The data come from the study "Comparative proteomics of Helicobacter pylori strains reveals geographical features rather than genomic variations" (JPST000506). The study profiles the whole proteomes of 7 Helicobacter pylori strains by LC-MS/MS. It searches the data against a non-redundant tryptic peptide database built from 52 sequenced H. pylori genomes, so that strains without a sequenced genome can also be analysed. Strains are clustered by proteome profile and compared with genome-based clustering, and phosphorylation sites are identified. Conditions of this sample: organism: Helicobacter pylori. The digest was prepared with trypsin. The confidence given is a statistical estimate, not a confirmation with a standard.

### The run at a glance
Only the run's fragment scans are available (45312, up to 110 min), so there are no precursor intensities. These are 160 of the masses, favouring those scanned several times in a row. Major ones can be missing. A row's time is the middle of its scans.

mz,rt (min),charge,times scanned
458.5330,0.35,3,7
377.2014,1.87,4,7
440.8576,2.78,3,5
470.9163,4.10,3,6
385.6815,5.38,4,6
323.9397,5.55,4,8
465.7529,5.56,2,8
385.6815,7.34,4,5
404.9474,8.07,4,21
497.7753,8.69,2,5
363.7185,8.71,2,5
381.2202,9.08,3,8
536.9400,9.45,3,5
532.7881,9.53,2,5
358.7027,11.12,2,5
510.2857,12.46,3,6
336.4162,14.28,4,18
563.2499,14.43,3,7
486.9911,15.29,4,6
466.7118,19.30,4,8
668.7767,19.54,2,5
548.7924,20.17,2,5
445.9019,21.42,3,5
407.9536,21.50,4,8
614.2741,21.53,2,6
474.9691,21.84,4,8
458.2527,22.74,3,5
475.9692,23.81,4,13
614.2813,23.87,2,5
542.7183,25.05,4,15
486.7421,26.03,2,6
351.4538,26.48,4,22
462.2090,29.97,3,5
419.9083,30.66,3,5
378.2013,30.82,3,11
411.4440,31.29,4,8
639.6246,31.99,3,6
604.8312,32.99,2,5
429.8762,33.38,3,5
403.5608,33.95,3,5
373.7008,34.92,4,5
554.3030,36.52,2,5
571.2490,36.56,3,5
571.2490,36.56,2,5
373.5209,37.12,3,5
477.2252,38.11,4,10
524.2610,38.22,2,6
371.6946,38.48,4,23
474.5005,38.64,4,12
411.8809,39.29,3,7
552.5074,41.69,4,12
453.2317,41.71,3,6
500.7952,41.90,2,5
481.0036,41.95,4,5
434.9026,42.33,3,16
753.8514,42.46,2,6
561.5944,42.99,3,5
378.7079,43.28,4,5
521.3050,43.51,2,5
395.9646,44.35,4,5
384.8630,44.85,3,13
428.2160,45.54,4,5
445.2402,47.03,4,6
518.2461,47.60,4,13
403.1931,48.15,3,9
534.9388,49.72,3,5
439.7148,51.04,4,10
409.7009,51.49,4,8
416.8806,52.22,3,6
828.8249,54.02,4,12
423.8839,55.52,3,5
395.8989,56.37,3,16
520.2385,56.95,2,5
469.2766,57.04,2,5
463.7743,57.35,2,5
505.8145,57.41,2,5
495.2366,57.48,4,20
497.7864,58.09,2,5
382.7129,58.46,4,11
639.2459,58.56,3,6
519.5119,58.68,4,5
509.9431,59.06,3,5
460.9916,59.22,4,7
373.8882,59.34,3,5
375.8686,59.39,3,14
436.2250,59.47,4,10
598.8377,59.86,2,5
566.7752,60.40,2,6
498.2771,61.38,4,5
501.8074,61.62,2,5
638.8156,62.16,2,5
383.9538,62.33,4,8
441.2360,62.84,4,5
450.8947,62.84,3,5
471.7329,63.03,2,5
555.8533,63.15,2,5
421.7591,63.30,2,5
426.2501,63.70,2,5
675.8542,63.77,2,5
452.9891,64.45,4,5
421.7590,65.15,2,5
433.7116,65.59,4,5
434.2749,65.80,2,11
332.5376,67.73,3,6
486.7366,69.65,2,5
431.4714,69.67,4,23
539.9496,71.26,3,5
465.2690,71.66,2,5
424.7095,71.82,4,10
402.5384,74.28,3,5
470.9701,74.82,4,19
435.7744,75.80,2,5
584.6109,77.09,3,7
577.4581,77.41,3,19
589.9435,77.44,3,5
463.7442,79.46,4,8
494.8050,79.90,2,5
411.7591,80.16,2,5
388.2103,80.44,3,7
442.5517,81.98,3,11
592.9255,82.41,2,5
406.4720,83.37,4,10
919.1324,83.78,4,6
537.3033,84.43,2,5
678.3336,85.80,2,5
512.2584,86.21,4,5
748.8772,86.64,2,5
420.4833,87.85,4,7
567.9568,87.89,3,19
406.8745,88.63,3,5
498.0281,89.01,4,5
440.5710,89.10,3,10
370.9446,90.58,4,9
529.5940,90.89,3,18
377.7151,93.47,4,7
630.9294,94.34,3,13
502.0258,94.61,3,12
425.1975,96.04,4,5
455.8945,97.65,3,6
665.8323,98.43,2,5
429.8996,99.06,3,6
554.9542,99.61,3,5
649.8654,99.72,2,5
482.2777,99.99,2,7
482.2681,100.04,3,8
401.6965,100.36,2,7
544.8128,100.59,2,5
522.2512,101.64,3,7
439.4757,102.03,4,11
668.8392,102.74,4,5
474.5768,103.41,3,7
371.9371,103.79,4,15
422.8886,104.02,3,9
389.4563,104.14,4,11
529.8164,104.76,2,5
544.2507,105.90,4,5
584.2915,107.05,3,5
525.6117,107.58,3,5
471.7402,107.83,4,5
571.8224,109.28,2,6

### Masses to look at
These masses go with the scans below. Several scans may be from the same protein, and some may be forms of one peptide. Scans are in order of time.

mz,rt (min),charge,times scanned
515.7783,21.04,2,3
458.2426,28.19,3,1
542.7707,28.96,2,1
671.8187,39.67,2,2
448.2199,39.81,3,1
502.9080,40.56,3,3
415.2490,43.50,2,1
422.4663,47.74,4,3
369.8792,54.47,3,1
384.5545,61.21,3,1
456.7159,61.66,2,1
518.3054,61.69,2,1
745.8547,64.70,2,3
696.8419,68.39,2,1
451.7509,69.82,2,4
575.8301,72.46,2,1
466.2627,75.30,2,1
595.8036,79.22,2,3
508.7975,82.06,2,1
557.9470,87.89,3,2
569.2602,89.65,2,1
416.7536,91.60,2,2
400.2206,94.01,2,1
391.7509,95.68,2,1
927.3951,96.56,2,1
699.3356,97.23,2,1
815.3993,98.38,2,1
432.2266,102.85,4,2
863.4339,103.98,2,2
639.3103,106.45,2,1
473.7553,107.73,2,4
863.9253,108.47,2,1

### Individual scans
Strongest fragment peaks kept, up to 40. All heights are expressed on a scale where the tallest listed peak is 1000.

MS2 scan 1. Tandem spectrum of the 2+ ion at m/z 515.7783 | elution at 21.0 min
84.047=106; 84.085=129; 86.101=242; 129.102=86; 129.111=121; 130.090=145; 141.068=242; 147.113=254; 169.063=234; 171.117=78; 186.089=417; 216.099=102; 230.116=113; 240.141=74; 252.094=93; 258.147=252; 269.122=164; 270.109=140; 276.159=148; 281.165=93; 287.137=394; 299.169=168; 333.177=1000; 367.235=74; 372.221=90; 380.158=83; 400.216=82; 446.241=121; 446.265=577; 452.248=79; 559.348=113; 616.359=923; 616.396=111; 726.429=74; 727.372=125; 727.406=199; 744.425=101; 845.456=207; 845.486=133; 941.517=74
Labelled peaks: y1 = 147.113, y2 = 276.159, y3 = 333.177, y4 = 446.265, y5 = 559.348, y6 = 616.359, y7 = 744.425, y8 = 845.486, b2 = 186.089, b3 = 287.137, y1-H2O = 129.102, y2-H2O = 258.147, y7-H2O = 726.429, y7-NH3 = 727.406, y9-H2O = 941.517, b2-NH3 = 169.063, b3-H2O = 269.122, b3-NH3 = 270.109, int. NT = 216.099, int. TQ = 230.116
Assignment: ANTQGLIGEK
ID confidence: high, 99%
Other contenders: none found
From: Putative Outer membrane protein (A0A6F8EKS1)

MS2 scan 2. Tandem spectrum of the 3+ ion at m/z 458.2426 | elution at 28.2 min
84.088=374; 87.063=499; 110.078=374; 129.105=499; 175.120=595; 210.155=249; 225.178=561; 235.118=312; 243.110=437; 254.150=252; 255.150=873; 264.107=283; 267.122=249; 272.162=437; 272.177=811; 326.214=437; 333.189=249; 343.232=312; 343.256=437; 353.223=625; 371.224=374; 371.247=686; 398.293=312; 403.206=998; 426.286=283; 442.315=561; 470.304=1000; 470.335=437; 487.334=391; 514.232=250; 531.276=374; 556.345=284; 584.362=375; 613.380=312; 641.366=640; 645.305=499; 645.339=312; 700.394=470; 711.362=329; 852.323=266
Labelled peaks: y1 = 175.120, y3 = 403.206, y4 = 531.276, y5 = 645.305, b3 = 371.247, b4 = 470.304, b5 = 584.362, b6 = 641.366, y2-NH3 = 255.150, b3-H2O = 353.223, a4 = 442.315, a6 = 613.380
Assignment: RLTVNGSNQMPR
ID confidence: high, 99%
Other contenders: none found
From: Tol-Pal system protein TolB (tolB, O25751)

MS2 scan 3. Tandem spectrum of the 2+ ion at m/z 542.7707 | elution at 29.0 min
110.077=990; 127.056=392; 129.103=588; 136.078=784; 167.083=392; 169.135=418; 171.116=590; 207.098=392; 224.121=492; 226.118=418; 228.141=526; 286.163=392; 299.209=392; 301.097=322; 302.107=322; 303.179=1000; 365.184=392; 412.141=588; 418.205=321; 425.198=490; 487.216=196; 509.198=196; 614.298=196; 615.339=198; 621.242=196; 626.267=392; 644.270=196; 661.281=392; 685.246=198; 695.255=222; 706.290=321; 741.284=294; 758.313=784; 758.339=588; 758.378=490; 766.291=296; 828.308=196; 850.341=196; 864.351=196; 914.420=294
Labelled peaks: y2 = 303.179, y3 = 418.205, y5 = 661.281, y6 = 758.339, y8 = 914.420, y5-NH3 = 644.270
Assignment: GLGVPQDDQR
ID confidence: high, 99%
Other contenders: none found
From: Beta-lactamase (HG562_03760, A0AAE7P6S6)

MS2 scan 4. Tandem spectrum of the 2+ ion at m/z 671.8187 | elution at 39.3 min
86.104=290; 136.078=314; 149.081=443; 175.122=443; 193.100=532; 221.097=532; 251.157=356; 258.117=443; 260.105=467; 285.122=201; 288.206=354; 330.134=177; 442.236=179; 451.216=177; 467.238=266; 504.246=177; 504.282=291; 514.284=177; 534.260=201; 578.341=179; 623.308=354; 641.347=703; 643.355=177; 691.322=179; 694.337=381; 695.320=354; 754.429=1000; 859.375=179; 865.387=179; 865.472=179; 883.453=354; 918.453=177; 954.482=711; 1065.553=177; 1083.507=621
Labelled peaks: y1 = 175.122, y2 = 288.206, y4 = 504.282, y5 = 641.347, y6 = 754.429, y7 = 883.453, y7++ = 442.236, y8 = 954.482, b2 = 260.105, y7-H2O = 865.472, y9-H2O = 1065.553, int. EAE = 330.134
Assignment: MQEAEIHSEIR
ID confidence: high, 99%
Other contenders: none found
From: a variant or close relative of Uncharacterized protein (HG562_05715, A0AAE7TRD6)

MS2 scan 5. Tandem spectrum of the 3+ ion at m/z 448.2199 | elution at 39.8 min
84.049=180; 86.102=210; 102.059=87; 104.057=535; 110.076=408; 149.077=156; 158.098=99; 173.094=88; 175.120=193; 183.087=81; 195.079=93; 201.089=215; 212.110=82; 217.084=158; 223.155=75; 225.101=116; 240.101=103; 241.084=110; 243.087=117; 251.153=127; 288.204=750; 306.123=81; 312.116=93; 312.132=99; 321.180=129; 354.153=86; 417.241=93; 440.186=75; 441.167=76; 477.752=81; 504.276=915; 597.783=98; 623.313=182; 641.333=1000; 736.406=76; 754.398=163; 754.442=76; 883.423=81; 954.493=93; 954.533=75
The same neutral mass as scan 4, in a different charge state. Shared peaks include that scan's y1, y2, y4, y5 and y8.
Labelled peaks: y1 = 175.120, y2 = 288.204, y3 = 417.241, y4 = 504.276, y5 = 641.333, y8 = 954.493, y8++ = 477.752, y6-H2O = 736.406, y10-NH3++ = 597.783
Assignment: MQEAEIHSEIR
ID confidence: high, 99%
Other contenders: none found
From: a variant or close relative of Uncharacterized protein (HG562_05715, A0AAE7TRD6)

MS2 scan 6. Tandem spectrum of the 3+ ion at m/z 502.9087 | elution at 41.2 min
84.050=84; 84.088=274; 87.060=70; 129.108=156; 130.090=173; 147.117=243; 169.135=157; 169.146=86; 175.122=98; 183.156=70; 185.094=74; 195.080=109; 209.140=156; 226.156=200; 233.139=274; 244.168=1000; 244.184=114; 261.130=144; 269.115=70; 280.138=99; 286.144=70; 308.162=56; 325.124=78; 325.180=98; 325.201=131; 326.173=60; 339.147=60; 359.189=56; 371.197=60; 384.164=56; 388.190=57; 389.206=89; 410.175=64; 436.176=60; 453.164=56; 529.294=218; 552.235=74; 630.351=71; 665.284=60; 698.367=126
Labelled peaks: y2 = 244.168, y3 = 359.189, y5 = 529.294, y6 = 630.351, b2 = 261.130, y2-H2O = 226.156, int. GLD = 286.144, int. LDP = 326.173
Assignment: M[Oxidation]LQTGDNTTGLDPK
ID confidence: fairly high, 90%
Other contenders: none found
From: Uncharacterized protein (HG562_05715, A0AAE7TRD6)

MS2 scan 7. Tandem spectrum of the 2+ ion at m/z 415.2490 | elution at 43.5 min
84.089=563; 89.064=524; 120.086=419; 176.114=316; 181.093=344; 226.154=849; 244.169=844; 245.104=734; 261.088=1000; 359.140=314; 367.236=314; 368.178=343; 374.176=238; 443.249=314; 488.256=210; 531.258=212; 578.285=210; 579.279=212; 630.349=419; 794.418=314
Labelled peaks: no ion series assigned
Assignment: not identified

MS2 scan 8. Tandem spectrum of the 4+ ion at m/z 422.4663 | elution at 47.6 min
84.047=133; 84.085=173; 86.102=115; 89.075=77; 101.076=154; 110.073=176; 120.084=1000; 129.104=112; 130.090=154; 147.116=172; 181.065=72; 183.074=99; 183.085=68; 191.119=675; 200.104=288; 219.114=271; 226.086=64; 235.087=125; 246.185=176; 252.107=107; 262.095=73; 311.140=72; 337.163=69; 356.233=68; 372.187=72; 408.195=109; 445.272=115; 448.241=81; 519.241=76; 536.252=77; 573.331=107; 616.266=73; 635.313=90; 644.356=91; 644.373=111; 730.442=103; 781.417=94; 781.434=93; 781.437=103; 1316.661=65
Labelled peaks: y4 = 445.272, y5 = 573.331, y6 = 644.373, y7 = 781.434, y8++ = 448.241, y11++ = 635.313, b2 = 219.114, a2 = 191.119, int. HAQ = 337.163, Imm-H = 110.073
Assignment: AFAQNM[Oxidation]LNHAQVQAK
ID confidence: fairly high, 95%
Other contenders: none found
From: a variant or close relative of Putative Outer membrane protein (A0A6F8EKS1)

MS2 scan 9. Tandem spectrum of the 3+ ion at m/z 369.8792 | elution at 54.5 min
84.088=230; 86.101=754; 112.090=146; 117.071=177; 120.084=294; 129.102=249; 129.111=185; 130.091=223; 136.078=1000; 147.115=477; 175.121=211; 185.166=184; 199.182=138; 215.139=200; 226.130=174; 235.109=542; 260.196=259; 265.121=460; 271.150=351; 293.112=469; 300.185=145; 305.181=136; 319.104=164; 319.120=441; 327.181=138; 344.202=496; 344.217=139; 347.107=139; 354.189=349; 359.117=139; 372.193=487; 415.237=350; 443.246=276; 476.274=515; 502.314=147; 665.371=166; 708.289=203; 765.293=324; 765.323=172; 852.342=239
Labelled peaks: y1 = 147.115, y2 = 260.196, y4 = 502.314, y5 = 665.371, b2 = 271.150, b2++ = 136.078, b3 = 372.193, y1-H2O = 129.102, b3-H2O = 354.189, a1 = 129.111, a3 = 344.202
Assignment: RNTAYEILK
ID confidence: fairly high, 95%
Other contenders: none found
From: Cyclic dehypoxanthine futalosine synthase (mqnC, A0A1A9H8C2)

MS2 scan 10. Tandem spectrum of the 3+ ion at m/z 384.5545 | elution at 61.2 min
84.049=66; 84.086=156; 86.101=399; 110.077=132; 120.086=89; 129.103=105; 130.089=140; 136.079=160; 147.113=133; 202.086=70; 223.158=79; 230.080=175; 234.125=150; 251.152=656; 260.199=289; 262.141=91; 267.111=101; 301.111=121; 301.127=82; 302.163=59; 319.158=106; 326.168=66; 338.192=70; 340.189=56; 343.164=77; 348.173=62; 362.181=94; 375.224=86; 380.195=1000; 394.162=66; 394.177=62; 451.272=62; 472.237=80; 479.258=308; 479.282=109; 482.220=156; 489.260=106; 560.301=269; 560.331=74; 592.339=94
Labelled peaks: y1 = 147.113, y2 = 260.199, y3 = 375.224, y4 = 489.260, y5 = 560.301, b2 = 251.152, b3 = 380.195, b4 = 479.258, b5 = 592.339, y1-H2O = 129.103, y1-NH3 = 130.089, y4-NH3 = 472.237, b3-H2O = 362.181, a2 = 223.158, int. HE = 267.111, int. NDL = 343.164
Assignment: LHEVLANDLK
ID confidence: high, 99%
Other contenders: none found
From: Tol-Pal system protein TolB (tolB, O25751)

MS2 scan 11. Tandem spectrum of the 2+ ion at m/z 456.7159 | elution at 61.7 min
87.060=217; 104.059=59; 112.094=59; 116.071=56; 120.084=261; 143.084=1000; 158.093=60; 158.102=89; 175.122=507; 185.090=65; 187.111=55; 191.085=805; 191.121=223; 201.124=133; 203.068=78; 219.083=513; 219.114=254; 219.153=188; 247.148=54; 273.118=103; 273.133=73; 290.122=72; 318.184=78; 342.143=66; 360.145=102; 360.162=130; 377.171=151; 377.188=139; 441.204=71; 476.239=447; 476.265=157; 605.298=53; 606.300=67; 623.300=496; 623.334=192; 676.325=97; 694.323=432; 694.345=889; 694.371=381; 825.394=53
Labelled peaks: y1 = 175.122, y3 = 377.171, y4 = 476.239, y6 = 694.345, y7 = 825.394, b2 = 219.083, b3 = 290.122, y1-NH3 = 158.093, y2-NH3 = 273.118, y3-NH3 = 360.145, y5-H2O = 605.298, y5-NH3 = 606.300, a2 = 191.085, int. SD = 203.068, int. AF = 219.114, int. AFV = 318.184
Assignment: SMAFVSDR
ID confidence: high, 99%
Other contenders: none found
From: Tol-Pal system protein TolB (tolB, O25751)

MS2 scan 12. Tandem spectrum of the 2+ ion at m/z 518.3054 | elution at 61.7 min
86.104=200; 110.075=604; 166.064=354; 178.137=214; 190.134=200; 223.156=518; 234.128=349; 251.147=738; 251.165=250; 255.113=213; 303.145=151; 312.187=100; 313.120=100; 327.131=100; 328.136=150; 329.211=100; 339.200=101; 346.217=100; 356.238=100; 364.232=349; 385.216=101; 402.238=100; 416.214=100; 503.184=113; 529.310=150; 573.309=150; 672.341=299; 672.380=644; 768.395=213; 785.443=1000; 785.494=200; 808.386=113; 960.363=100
Labelled peaks: y3 = 402.238, y5 = 573.309, y6 = 672.380, y7 = 785.443, b2 = 251.147, b3 = 364.232, y3-NH3 = 385.216, b3-H2O = 346.217, a2 = 223.156
Assignment: LHLVGNINR
ID confidence: high, 99%
Other contenders: none found
From: L-seryl-tRNA(Sec) selenium transferase (selA, A0A7K1NZG4)

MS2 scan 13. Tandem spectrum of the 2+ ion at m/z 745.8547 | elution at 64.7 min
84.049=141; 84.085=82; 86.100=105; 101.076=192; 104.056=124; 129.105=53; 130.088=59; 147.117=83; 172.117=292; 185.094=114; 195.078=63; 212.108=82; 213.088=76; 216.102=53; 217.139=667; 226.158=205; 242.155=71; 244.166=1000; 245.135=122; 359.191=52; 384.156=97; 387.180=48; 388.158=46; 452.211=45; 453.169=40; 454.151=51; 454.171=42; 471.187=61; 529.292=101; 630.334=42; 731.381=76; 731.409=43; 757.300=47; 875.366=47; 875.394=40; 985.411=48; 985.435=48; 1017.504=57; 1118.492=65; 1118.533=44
Against scan 6, this peptide measures about 16.01 Da lighter. Recurring here: scan 6's y2, y3 and y5.
Labelled peaks: y2 = 244.166, y3 = 359.191, y5 = 529.292, y6 = 630.334, y7 = 731.381, y10 = 1017.504, y11 = 1118.533, b2 = 245.135, y1-NH3 = 130.088, a2 = 217.139, int. DP = 213.088
Assignment: MLQTGDNTTGLDPK
ID confidence: high, 99%
Other contenders: none found
From: Uncharacterized protein (HG562_05715, A0AAE7TRD6)

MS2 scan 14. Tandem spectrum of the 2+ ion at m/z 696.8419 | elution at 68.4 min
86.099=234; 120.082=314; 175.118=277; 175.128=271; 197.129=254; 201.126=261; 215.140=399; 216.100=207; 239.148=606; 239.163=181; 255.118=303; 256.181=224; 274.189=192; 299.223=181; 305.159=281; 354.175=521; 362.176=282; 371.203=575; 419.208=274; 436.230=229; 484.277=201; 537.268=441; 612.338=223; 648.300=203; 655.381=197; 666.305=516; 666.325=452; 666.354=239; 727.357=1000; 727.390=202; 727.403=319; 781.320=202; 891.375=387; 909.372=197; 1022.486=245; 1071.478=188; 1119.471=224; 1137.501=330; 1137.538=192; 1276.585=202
Labelled peaks: y1 = 175.118, y4 = 436.230, y5 = 537.268, y6 = 666.325, y9 = 1022.486, y10 = 1137.501, b2 = 256.181, b3 = 371.203, b5 = 612.338, y2-NH3 = 305.159, y3-NH3 = 362.176, y4-NH3 = 419.208, y6-H2O = 648.300, y11-NH3 = 1276.585, b2-NH3 = 239.148, b3-NH3 = 354.175, Imm-F = 120.082
Assignment: VRDLQDETGGFR
ID confidence: high, 99%
Other contenders: none found
From: Cyclic dehypoxanthine futalosine synthase (mqnC, A0A1A9H8C2)

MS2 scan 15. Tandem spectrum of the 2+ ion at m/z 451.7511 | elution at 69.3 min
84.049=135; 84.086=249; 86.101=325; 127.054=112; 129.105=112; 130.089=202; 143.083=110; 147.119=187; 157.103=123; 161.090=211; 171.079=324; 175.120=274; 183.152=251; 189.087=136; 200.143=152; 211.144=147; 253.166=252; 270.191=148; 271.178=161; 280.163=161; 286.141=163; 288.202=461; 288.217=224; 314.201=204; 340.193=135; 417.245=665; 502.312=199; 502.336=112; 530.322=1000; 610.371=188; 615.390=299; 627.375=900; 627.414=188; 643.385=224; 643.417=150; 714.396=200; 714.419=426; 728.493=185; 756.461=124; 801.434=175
Labelled peaks: y1 = 175.120, y2 = 288.202, y3 = 417.245, y4 = 530.322, y5 = 627.375, y5++ = 314.201, y6 = 714.419, y7 = 801.434, b2 = 189.087, y2-H2O = 270.191, y2-NH3 = 271.178, b2-H2O = 171.079, a2 = 161.090, int. PL = 211.144
Assignment: TSSPLELR
ID confidence: high, 99%
Other contenders: none found
From: a variant or close relative of Poly E-rich protein (F7218_01085, A0A7K1NYI8)

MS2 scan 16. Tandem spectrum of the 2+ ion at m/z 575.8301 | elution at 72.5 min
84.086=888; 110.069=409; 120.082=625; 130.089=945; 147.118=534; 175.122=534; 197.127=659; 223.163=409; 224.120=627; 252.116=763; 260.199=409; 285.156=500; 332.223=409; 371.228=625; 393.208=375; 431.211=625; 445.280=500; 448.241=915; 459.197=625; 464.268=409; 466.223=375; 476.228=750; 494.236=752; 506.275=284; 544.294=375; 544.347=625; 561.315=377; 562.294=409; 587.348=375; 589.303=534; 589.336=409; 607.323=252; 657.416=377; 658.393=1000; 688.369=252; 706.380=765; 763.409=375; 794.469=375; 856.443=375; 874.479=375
Labelled peaks: y2 = 260.199, y4 = 445.280, y5 = 544.347, b4 = 494.236, b5 = 607.323, b6 = 706.380, b7 = 763.409, y1-NH3 = 130.089, y3-NH3 = 371.228, b4-H2O = 476.228, b5-H2O = 589.303, b6-H2O = 688.369, int. VGQ = 285.156, Imm-H = 110.069
Assignment: ELNHLVGQIK
ID confidence: high, 99%
Other contenders: none found
From: Dentin sialophosphopreproprotein (F7218_01960, A0A7K1NZ44)

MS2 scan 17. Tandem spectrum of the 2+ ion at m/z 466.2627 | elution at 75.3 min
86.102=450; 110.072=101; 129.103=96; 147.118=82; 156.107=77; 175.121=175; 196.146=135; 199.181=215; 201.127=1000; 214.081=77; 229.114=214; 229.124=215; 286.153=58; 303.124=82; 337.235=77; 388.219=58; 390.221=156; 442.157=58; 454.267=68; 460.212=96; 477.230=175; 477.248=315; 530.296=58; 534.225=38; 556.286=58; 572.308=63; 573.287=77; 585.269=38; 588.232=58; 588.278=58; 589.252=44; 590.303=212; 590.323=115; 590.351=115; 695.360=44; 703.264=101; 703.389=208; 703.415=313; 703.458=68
Labelled peaks: y1 = 175.121, y5 = 477.248, y6 = 590.323, y7 = 703.415, b2 = 229.114, y3-NH3 = 286.153, y5-NH3 = 460.212, y6-H2O = 572.308, a2 = 201.127
Assignment: DILLSSGAR
ID confidence: fairly high, 95%
Other contenders: none found
From: L-seryl-tRNA(Sec) selenium transferase (selA, A0A7K1NZG4)

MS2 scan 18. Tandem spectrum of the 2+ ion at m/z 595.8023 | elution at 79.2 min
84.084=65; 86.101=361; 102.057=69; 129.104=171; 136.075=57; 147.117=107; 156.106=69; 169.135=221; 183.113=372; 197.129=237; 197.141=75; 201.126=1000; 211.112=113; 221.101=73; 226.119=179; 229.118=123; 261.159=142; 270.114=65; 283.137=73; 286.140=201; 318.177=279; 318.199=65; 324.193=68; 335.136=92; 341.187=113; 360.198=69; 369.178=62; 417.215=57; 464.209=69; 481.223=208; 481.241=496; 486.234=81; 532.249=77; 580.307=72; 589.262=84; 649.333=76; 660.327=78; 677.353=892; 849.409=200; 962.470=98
Labelled peaks: y2 = 261.159, y3 = 318.177, y4 = 481.241, y5 = 580.307, y6 = 677.353, y8 = 849.409, b2 = 229.118, y4-NH3 = 464.209, y6-NH3 = 660.327, b3-H2O = 324.193, a2 = 201.126, int. PV-CO = 169.135, int. PV = 197.129, int. LGD = 286.140, int. YGN = 335.136, int. GDPV = 369.178, int. PVYG = 417.215, Imm-Y = 136.075
Assignment: EVLGDPVYGNK
ID confidence: high, 99%
Other contenders: none found
From: Small ribosomal subunit protein uS7 (rpsG, P66609)

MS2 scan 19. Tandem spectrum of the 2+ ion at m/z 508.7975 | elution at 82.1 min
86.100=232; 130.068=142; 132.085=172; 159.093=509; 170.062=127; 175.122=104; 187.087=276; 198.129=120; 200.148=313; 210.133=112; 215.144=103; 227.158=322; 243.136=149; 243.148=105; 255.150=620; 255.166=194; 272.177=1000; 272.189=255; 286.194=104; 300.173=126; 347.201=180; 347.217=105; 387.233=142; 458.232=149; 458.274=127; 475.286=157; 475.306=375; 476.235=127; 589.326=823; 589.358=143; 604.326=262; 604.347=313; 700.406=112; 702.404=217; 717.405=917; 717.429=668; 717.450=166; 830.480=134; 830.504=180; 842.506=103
Labelled peaks: y4 = 475.306, y5 = 604.347, y6 = 717.429, y7 = 830.504, b2 = 300.173, y2-NH3 = 286.194, y3-NH3 = 387.233, y4-NH3 = 458.274, y6-NH3 = 700.406, a2 = 272.177, Imm-L/I = 86.100, Imm-W = 159.093
Assignment: WILEATRK
ID confidence: high, 99%
Other contenders: none found
From: Small ribosomal subunit protein uS7 (rpsG, P66609)

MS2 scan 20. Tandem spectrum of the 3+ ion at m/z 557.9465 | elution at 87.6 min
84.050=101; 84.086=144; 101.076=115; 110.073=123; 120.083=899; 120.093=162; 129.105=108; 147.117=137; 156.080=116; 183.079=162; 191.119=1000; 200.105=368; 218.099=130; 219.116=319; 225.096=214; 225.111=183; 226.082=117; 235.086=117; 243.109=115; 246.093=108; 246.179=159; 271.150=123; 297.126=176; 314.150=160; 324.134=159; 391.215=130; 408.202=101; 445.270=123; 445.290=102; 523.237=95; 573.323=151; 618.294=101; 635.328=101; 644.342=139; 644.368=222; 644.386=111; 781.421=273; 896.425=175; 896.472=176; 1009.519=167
Labelled peaks: y4 = 445.270, y5 = 573.323, y6 = 644.368, y7 = 781.421, y7++ = 391.215, y8 = 896.472, y9 = 1009.519, b2 = 219.116, a2 = 191.119, Imm-H = 110.073, Imm-F = 120.083
Assignment: AFAQNMLN[Deamidated]HAQVQAK
ID confidence: low, 45%
Other contenders: AFAQN[Deamidated]MLNHAQVQAK (very low, 15%); AFAQNMLNHAQVQAK at M+1 (very low, 5%)
From: a variant or close relative of Putative Outer membrane protein (A0A6F8EKS1), if the peptide is right

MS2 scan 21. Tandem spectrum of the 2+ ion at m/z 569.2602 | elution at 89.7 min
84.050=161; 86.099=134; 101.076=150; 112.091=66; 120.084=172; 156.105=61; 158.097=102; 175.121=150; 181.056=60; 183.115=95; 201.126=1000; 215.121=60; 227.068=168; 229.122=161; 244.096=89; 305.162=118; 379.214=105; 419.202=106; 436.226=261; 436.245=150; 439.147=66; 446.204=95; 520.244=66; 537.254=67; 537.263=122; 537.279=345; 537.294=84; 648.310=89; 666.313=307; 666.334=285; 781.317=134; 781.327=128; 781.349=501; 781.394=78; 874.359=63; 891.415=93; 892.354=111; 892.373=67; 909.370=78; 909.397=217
Relative to scan 14, the neutral mass is about 255.16 Da lighter. Recurring here: scan 14's y1, y4, y5 and y6.
Labelled peaks: y1 = 175.121, y3 = 379.214, y4 = 436.226, y5 = 537.279, y6 = 666.313, y7 = 781.349, y8 = 909.397, b2 = 229.122, y2-NH3 = 305.162, y4-NH3 = 419.202, y5-NH3 = 520.244, y6-H2O = 648.310, y8-NH3 = 892.373, y8-H2O++ = 446.204, a2 = 201.126, Imm-L/I = 86.099
Assignment: DLQDETGGFR
ID confidence: high, 99%
Other contenders: none found
From: Cyclic dehypoxanthine futalosine synthase (mqnC, A0A1A9H8C2)

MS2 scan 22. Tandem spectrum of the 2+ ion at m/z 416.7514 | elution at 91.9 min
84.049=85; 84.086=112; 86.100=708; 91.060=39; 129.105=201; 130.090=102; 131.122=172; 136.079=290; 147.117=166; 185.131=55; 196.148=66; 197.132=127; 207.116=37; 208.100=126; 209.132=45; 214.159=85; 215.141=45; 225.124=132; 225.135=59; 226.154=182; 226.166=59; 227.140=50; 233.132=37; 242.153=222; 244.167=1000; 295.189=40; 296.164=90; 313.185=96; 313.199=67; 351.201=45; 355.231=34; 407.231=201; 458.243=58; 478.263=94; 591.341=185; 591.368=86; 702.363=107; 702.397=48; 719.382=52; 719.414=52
Labelled peaks: y2 = 244.167, y3 = 407.231, y4 = 478.263, y5 = 591.341, y6 = 719.414, b2 = 242.153, b3 = 355.231, y2-H2O = 226.154, y2-NH3 = 227.140, y6-NH3 = 702.397, b2-NH3 = 225.124, a2 = 214.159, Imm-Y = 136.079
Assignment: LQLAYPK
ID confidence: high, 99%
Other contenders: none found
From: NAD(P)-dependent oxidoreductase (C2842_01845, A0AAC8SAK0)

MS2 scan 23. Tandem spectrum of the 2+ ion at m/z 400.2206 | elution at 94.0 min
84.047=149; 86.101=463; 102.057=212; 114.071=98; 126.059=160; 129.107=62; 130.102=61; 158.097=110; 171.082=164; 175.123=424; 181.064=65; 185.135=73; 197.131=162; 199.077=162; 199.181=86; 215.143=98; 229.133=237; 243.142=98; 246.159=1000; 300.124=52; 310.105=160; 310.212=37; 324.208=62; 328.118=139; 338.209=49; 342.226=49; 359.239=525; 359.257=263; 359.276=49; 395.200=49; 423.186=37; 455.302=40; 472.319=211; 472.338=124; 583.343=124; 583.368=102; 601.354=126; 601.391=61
Labelled peaks: y2 = 246.159, y3 = 359.239, y4 = 472.319, b3 = 328.118, y2-NH3 = 229.133, y4-NH3 = 455.302, b3-H2O = 310.105, b4-H2O = 423.186, a3 = 300.124
Assignment: [Gln->pyro-Glu]-QSELLAR
ID confidence: fairly high, 95%
Other contenders: none found
From: Putative Outer membrane protein (A0A6F8EKS1)

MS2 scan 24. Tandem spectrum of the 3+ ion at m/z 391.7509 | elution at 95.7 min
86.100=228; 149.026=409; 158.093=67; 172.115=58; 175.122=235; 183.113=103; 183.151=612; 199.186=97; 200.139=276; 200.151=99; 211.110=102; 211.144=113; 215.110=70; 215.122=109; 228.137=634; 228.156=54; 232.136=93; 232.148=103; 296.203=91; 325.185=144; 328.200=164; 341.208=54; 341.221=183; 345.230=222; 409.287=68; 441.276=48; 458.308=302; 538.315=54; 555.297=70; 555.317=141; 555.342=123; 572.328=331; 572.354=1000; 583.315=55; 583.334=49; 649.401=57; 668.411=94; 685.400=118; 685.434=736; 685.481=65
Labelled peaks: no ion series assigned
Assignment: no reliable match

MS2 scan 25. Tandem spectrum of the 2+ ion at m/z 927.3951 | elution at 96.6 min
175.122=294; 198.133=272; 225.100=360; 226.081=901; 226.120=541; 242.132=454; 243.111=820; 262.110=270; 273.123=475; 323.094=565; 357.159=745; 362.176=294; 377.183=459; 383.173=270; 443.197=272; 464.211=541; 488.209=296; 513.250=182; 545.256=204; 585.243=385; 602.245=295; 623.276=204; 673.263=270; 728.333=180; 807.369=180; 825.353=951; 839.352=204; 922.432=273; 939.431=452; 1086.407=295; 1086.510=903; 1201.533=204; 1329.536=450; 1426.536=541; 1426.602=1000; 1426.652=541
Labelled peaks: y1 = 175.122, y3 = 377.183, y4 = 464.211, y6 = 728.333, y8 = 939.431, y9 = 1086.510, y10 = 1201.533, y12 = 1426.652, b2 = 243.111, b3 = 357.159, y2-NH3 = 273.123, y7-H2O = 807.369, b2-H2O = 225.100, b2-NH3 = 226.081, int. PYT = 362.176
Assignment: NQNAPQDFNPYTSSDR
ID confidence: high, 99%
Other contenders: none found
From: Putative Outer membrane protein (A0A6F8EKS1)

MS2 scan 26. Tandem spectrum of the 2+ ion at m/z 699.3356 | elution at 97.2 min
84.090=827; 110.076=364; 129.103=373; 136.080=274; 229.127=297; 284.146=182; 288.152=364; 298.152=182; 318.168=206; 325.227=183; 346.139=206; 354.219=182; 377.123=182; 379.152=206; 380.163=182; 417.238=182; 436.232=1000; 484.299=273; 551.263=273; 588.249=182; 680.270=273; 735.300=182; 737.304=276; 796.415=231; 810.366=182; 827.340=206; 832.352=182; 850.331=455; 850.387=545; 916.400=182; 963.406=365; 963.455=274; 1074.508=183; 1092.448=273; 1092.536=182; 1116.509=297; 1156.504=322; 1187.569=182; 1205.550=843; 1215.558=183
Labelled peaks: y3 = 436.232, y4 = 551.263, y6 = 827.340, y9 = 1156.504, y8-CH4SO = 963.455, b10-H2O = 1205.550
Assignment: KLELSM[Oxidation]EDFNR
ID confidence: fairly high, 90%
Other contenders: none found
From: a variant or close relative of Poly E-rich protein (F7218_01085, A0A7K1NYI8)

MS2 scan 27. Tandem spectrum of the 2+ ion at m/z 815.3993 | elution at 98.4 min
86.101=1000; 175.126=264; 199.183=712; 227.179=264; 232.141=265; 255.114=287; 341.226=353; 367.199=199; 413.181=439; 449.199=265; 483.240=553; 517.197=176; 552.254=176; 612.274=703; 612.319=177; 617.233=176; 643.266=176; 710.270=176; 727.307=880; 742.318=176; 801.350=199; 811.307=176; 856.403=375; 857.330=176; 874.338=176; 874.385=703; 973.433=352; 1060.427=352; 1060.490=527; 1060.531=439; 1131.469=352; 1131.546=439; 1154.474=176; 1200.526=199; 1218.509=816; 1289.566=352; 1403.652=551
Labelled peaks: y2 = 232.141, y4 = 483.240, y5 = 612.274, y6 = 727.307, y7 = 874.385, y8 = 973.433, y9 = 1060.490, y12 = 1289.566, y13 = 1403.652, b2 = 227.179, y11-H2O = 1200.526, a2 = 199.183, int. SVFD = 449.199
Assignment: IINASASVFDENHGR
ID confidence: high, 99%
Other contenders: none found
From: L-seryl-tRNA(Sec) selenium transferase (selA, A0A7K1NZG4)

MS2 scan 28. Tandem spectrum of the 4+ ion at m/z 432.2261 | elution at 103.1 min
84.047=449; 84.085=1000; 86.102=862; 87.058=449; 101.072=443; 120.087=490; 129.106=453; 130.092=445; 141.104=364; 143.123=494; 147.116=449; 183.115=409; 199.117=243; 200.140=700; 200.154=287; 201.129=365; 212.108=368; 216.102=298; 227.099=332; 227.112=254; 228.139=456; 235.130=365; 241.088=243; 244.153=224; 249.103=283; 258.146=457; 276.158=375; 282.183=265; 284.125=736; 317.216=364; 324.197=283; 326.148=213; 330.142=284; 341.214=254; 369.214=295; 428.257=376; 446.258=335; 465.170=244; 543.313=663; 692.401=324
Labelled peaks: y3 = 317.216, y4 = 446.258, y5 = 543.313, b3 = 341.214, b4 = 428.257, b3-NH3 = 324.197, a2 = 200.140, Imm-Q = 101.072
Assignment: NLISQSTNPNNPEGLK
ID confidence: fairly high, 90%
Other contenders: none found
From: Putative Outer membrane protein (A0A6F8EKS1)

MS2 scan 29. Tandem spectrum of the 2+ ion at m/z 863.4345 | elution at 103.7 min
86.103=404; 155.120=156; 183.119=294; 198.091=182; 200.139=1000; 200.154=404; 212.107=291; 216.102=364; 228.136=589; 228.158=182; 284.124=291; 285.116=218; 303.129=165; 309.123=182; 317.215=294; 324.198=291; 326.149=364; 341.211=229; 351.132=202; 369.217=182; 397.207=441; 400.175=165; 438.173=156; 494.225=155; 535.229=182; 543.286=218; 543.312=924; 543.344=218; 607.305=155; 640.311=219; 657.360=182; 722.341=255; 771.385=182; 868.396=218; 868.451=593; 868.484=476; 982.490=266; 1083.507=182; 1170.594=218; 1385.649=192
Labelled peaks: y3 = 317.215, y5 = 543.312, y6 = 657.360, y7 = 771.385, y8 = 868.451, y9 = 982.490, y11 = 1170.594, y13 = 1385.649, b2 = 228.136, b3-NH3 = 324.198, a2 = 200.139, int. PEG = 284.124, int. SQS-H2O = 285.116, int. SQS = 303.129, int. PEGL = 397.207
Assignment: NLISQSTNPNNPEGLK
ID confidence: high, 99%
Other contenders: none found
From: Putative Outer membrane protein (A0A6F8EKS1)

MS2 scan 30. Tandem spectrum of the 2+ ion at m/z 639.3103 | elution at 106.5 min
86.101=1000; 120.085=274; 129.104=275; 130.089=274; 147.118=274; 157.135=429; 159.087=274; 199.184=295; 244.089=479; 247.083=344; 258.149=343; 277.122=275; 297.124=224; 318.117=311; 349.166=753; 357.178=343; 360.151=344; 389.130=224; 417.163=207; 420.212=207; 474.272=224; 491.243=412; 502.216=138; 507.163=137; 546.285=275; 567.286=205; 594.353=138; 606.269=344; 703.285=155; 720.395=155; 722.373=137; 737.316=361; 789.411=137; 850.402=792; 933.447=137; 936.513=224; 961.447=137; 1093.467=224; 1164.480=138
Labelled peaks: y3 = 349.166, y4 = 420.212, y5 = 491.243, y6 = 606.269, y7 = 737.316, y8 = 850.402, y10 = 1093.467, y7-H2O++ = 360.151, y9-H2O = 961.447, a2 = 157.135
Assignment: LANELMDAASDK
ID confidence: high, 99%
Other contenders: none found
From: Small ribosomal subunit protein uS7 (rpsG, P66609)

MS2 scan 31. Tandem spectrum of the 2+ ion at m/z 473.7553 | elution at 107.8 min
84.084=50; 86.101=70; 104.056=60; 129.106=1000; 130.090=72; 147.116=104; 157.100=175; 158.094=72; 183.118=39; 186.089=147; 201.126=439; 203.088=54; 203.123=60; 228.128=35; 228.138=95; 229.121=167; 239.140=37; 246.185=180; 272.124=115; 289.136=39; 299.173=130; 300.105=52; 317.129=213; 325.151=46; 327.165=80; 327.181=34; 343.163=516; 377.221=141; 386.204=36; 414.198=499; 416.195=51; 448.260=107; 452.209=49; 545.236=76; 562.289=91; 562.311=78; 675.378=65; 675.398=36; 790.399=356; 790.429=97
Labelled peaks: y2 = 246.185, y3 = 377.221, y4 = 448.260, y5 = 562.311, y6 = 675.378, y7 = 790.399, b2 = 157.100, b3 = 272.124, int. INA = 299.173, int. NAM = 317.129, int. DIN = 343.163, int. DINA = 414.198, int. NAMV = 416.195
Assignment: GVDINAMVK
ID confidence: high, 99%
Other contenders: none found
From: a variant or close relative of ABC transporter substrate-binding protein (HG562_07875, A0AAE7TS00)

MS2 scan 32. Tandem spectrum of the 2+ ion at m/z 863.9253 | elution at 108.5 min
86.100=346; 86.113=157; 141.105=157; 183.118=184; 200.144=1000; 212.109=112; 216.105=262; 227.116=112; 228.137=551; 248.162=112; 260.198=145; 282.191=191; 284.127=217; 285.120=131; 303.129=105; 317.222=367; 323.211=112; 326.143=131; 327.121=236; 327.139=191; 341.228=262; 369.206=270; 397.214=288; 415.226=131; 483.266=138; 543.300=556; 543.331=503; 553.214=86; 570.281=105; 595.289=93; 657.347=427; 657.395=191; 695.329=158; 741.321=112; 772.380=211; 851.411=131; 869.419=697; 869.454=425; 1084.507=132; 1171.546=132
Relative to scan 29, this peptide measures about 0.98 Da heavier. Shared peaks include scan 29's b2, y3, y5 and y6. Shifted by that mass: scan 29's y7 to 772.380, y8 to 869.419.
Labelled peaks: y2 = 260.198, y3 = 317.222, y5 = 543.300, y6 = 657.347, y7 = 772.380, y8 = 869.419, y10 = 1084.507, y11 = 1171.546, b2 = 228.137, y8-H2O = 851.411, b3-H2O = 323.211, int. SQS = 303.129
Assignment: NLISQSTNPN[Deamidated]NPEGLK
ID confidence: fairly high, 85%
Other contenders: NLISQSTNPNN[Deamidated]PEGLK (very low, 10%)
From: Putative Outer membrane protein (A0A6F8EKS1)

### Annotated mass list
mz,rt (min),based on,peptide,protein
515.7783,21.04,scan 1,ANTQGLIGEK,Putative Outer membrane protein (A0A6F8EKS1)
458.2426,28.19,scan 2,RLTVNGSNQMPR,tolB
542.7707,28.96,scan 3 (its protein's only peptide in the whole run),GLGVPQDDQR,Beta-lactamase (A0AAE7P6S6) (rests on one peptide)
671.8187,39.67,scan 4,MQEAEIHSEIR,a variant or close relative of Uncharacterized protein (A0AAE7TRD6)
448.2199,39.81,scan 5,MQEAEIHSEIR,a variant or close relative of Uncharacterized protein (A0AAE7TRD6)
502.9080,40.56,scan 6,M[Oxidation]LQTGDNTTGLDPK,Uncharacterized protein (A0AAE7TRD6)
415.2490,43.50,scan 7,unassigned,-
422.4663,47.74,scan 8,AFAQNM[Oxidation]LNHAQVQAK,a variant or close relative of Putative Outer membrane protein (A0A6F8EKS1)
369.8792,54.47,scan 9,RNTAYEILK,mqnC
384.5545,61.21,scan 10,LHEVLANDLK,tolB
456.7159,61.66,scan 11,SMAFVSDR,tolB
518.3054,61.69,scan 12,LHLVGNINR,selA
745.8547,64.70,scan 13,MLQTGDNTTGLDPK,Uncharacterized protein (A0AAE7TRD6)
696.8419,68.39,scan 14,VRDLQDETGGFR,mqnC
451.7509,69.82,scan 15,TSSPLELR,a variant or close relative of Poly E-rich protein (A0A7K1NYI8)
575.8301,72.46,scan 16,ELNHLVGQIK,Dentin sialophosphopreproprotein (A0A7K1NZ44)
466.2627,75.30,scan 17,DILLSSGAR,selA
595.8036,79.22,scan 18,EVLGDPVYGNK,rpsG
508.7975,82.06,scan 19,WILEATRK,rpsG
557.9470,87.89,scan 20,AFAQNMLN[Deamidated]HAQVQAK (only a guess),"a variant or close relative of Putative Outer membrane protein (A0A6F8EKS1), if the peptide is right"
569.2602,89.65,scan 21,DLQDETGGFR,mqnC
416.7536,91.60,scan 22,LQLAYPK,NAD(P)-dependent oxidoreductase (A0AAC8SAK0)
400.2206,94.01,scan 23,[Gln->pyro-Glu]-QSELLAR,Putative Outer membrane protein (A0A6F8EKS1)
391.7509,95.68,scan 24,unassigned,-
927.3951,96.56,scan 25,NQNAPQDFNPYTSSDR,Putative Outer membrane protein (A0A6F8EKS1)
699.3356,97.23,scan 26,KLELSM[Oxidation]EDFNR,a variant or close relative of Poly E-rich protein (A0A7K1NYI8)
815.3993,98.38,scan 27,IINASASVFDENHGR,selA
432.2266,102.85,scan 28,NLISQSTNPNNPEGLK,Putative Outer membrane protein (A0A6F8EKS1)
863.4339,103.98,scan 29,NLISQSTNPNNPEGLK,Putative Outer membrane protein (A0A6F8EKS1)
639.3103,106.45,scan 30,LANELMDAASDK,rpsG
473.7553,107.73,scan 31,GVDINAMVK,a variant or close relative of ABC transporter substrate-binding protein (A0AAE7TS00)
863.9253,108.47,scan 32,NLISQSTNPN[Deamidated]NPEGLK (site uncertain),Putative Outer membrane protein (A0A6F8EKS1)

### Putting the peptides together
- Scans 1, 8, 23, 25, 28, 29 and 32: 5 peptides of Putative Outer membrane protein (A0A6F8EKS1) or of its close relatives. Scan 20 may belong here too.
- Scans 2, 10 and 11: 3 peptides of Tol-Pal system protein TolB (tolB, O25751). These scans cover residues 49-58, 287-294 and 361-372 of its 417 residues.
- Scans 4, 5, 6 and 13: 2 peptides of Uncharacterized protein (HG562_05715, A0AAE7TRD6) or of its close relatives.
- Scans 9, 14 and 21: 3 peptides of Cyclic dehypoxanthine futalosine synthase (mqnC, A0A1A9H8C2). These scans cover residues 219-230 and 337-345 of its 353 residues.
- Scans 12, 17 and 27: 3 peptides of L-seryl-tRNA(Sec) selenium transferase (selA, A0A7K1NZG4). These scans cover residues 20-34 and 127-144 of its 386 residues.
- Scans 15 and 26: 2 peptides of Poly E-rich protein (F7218_01085, A0A7K1NYI8) or of its close relatives.
- Scans 18, 19 and 30: 3 peptides of Small ribosomal subunit protein uS7 (rpsG, P66609). These scans cover residues 10-20, 102-109 and 119-130 of its 155 residues.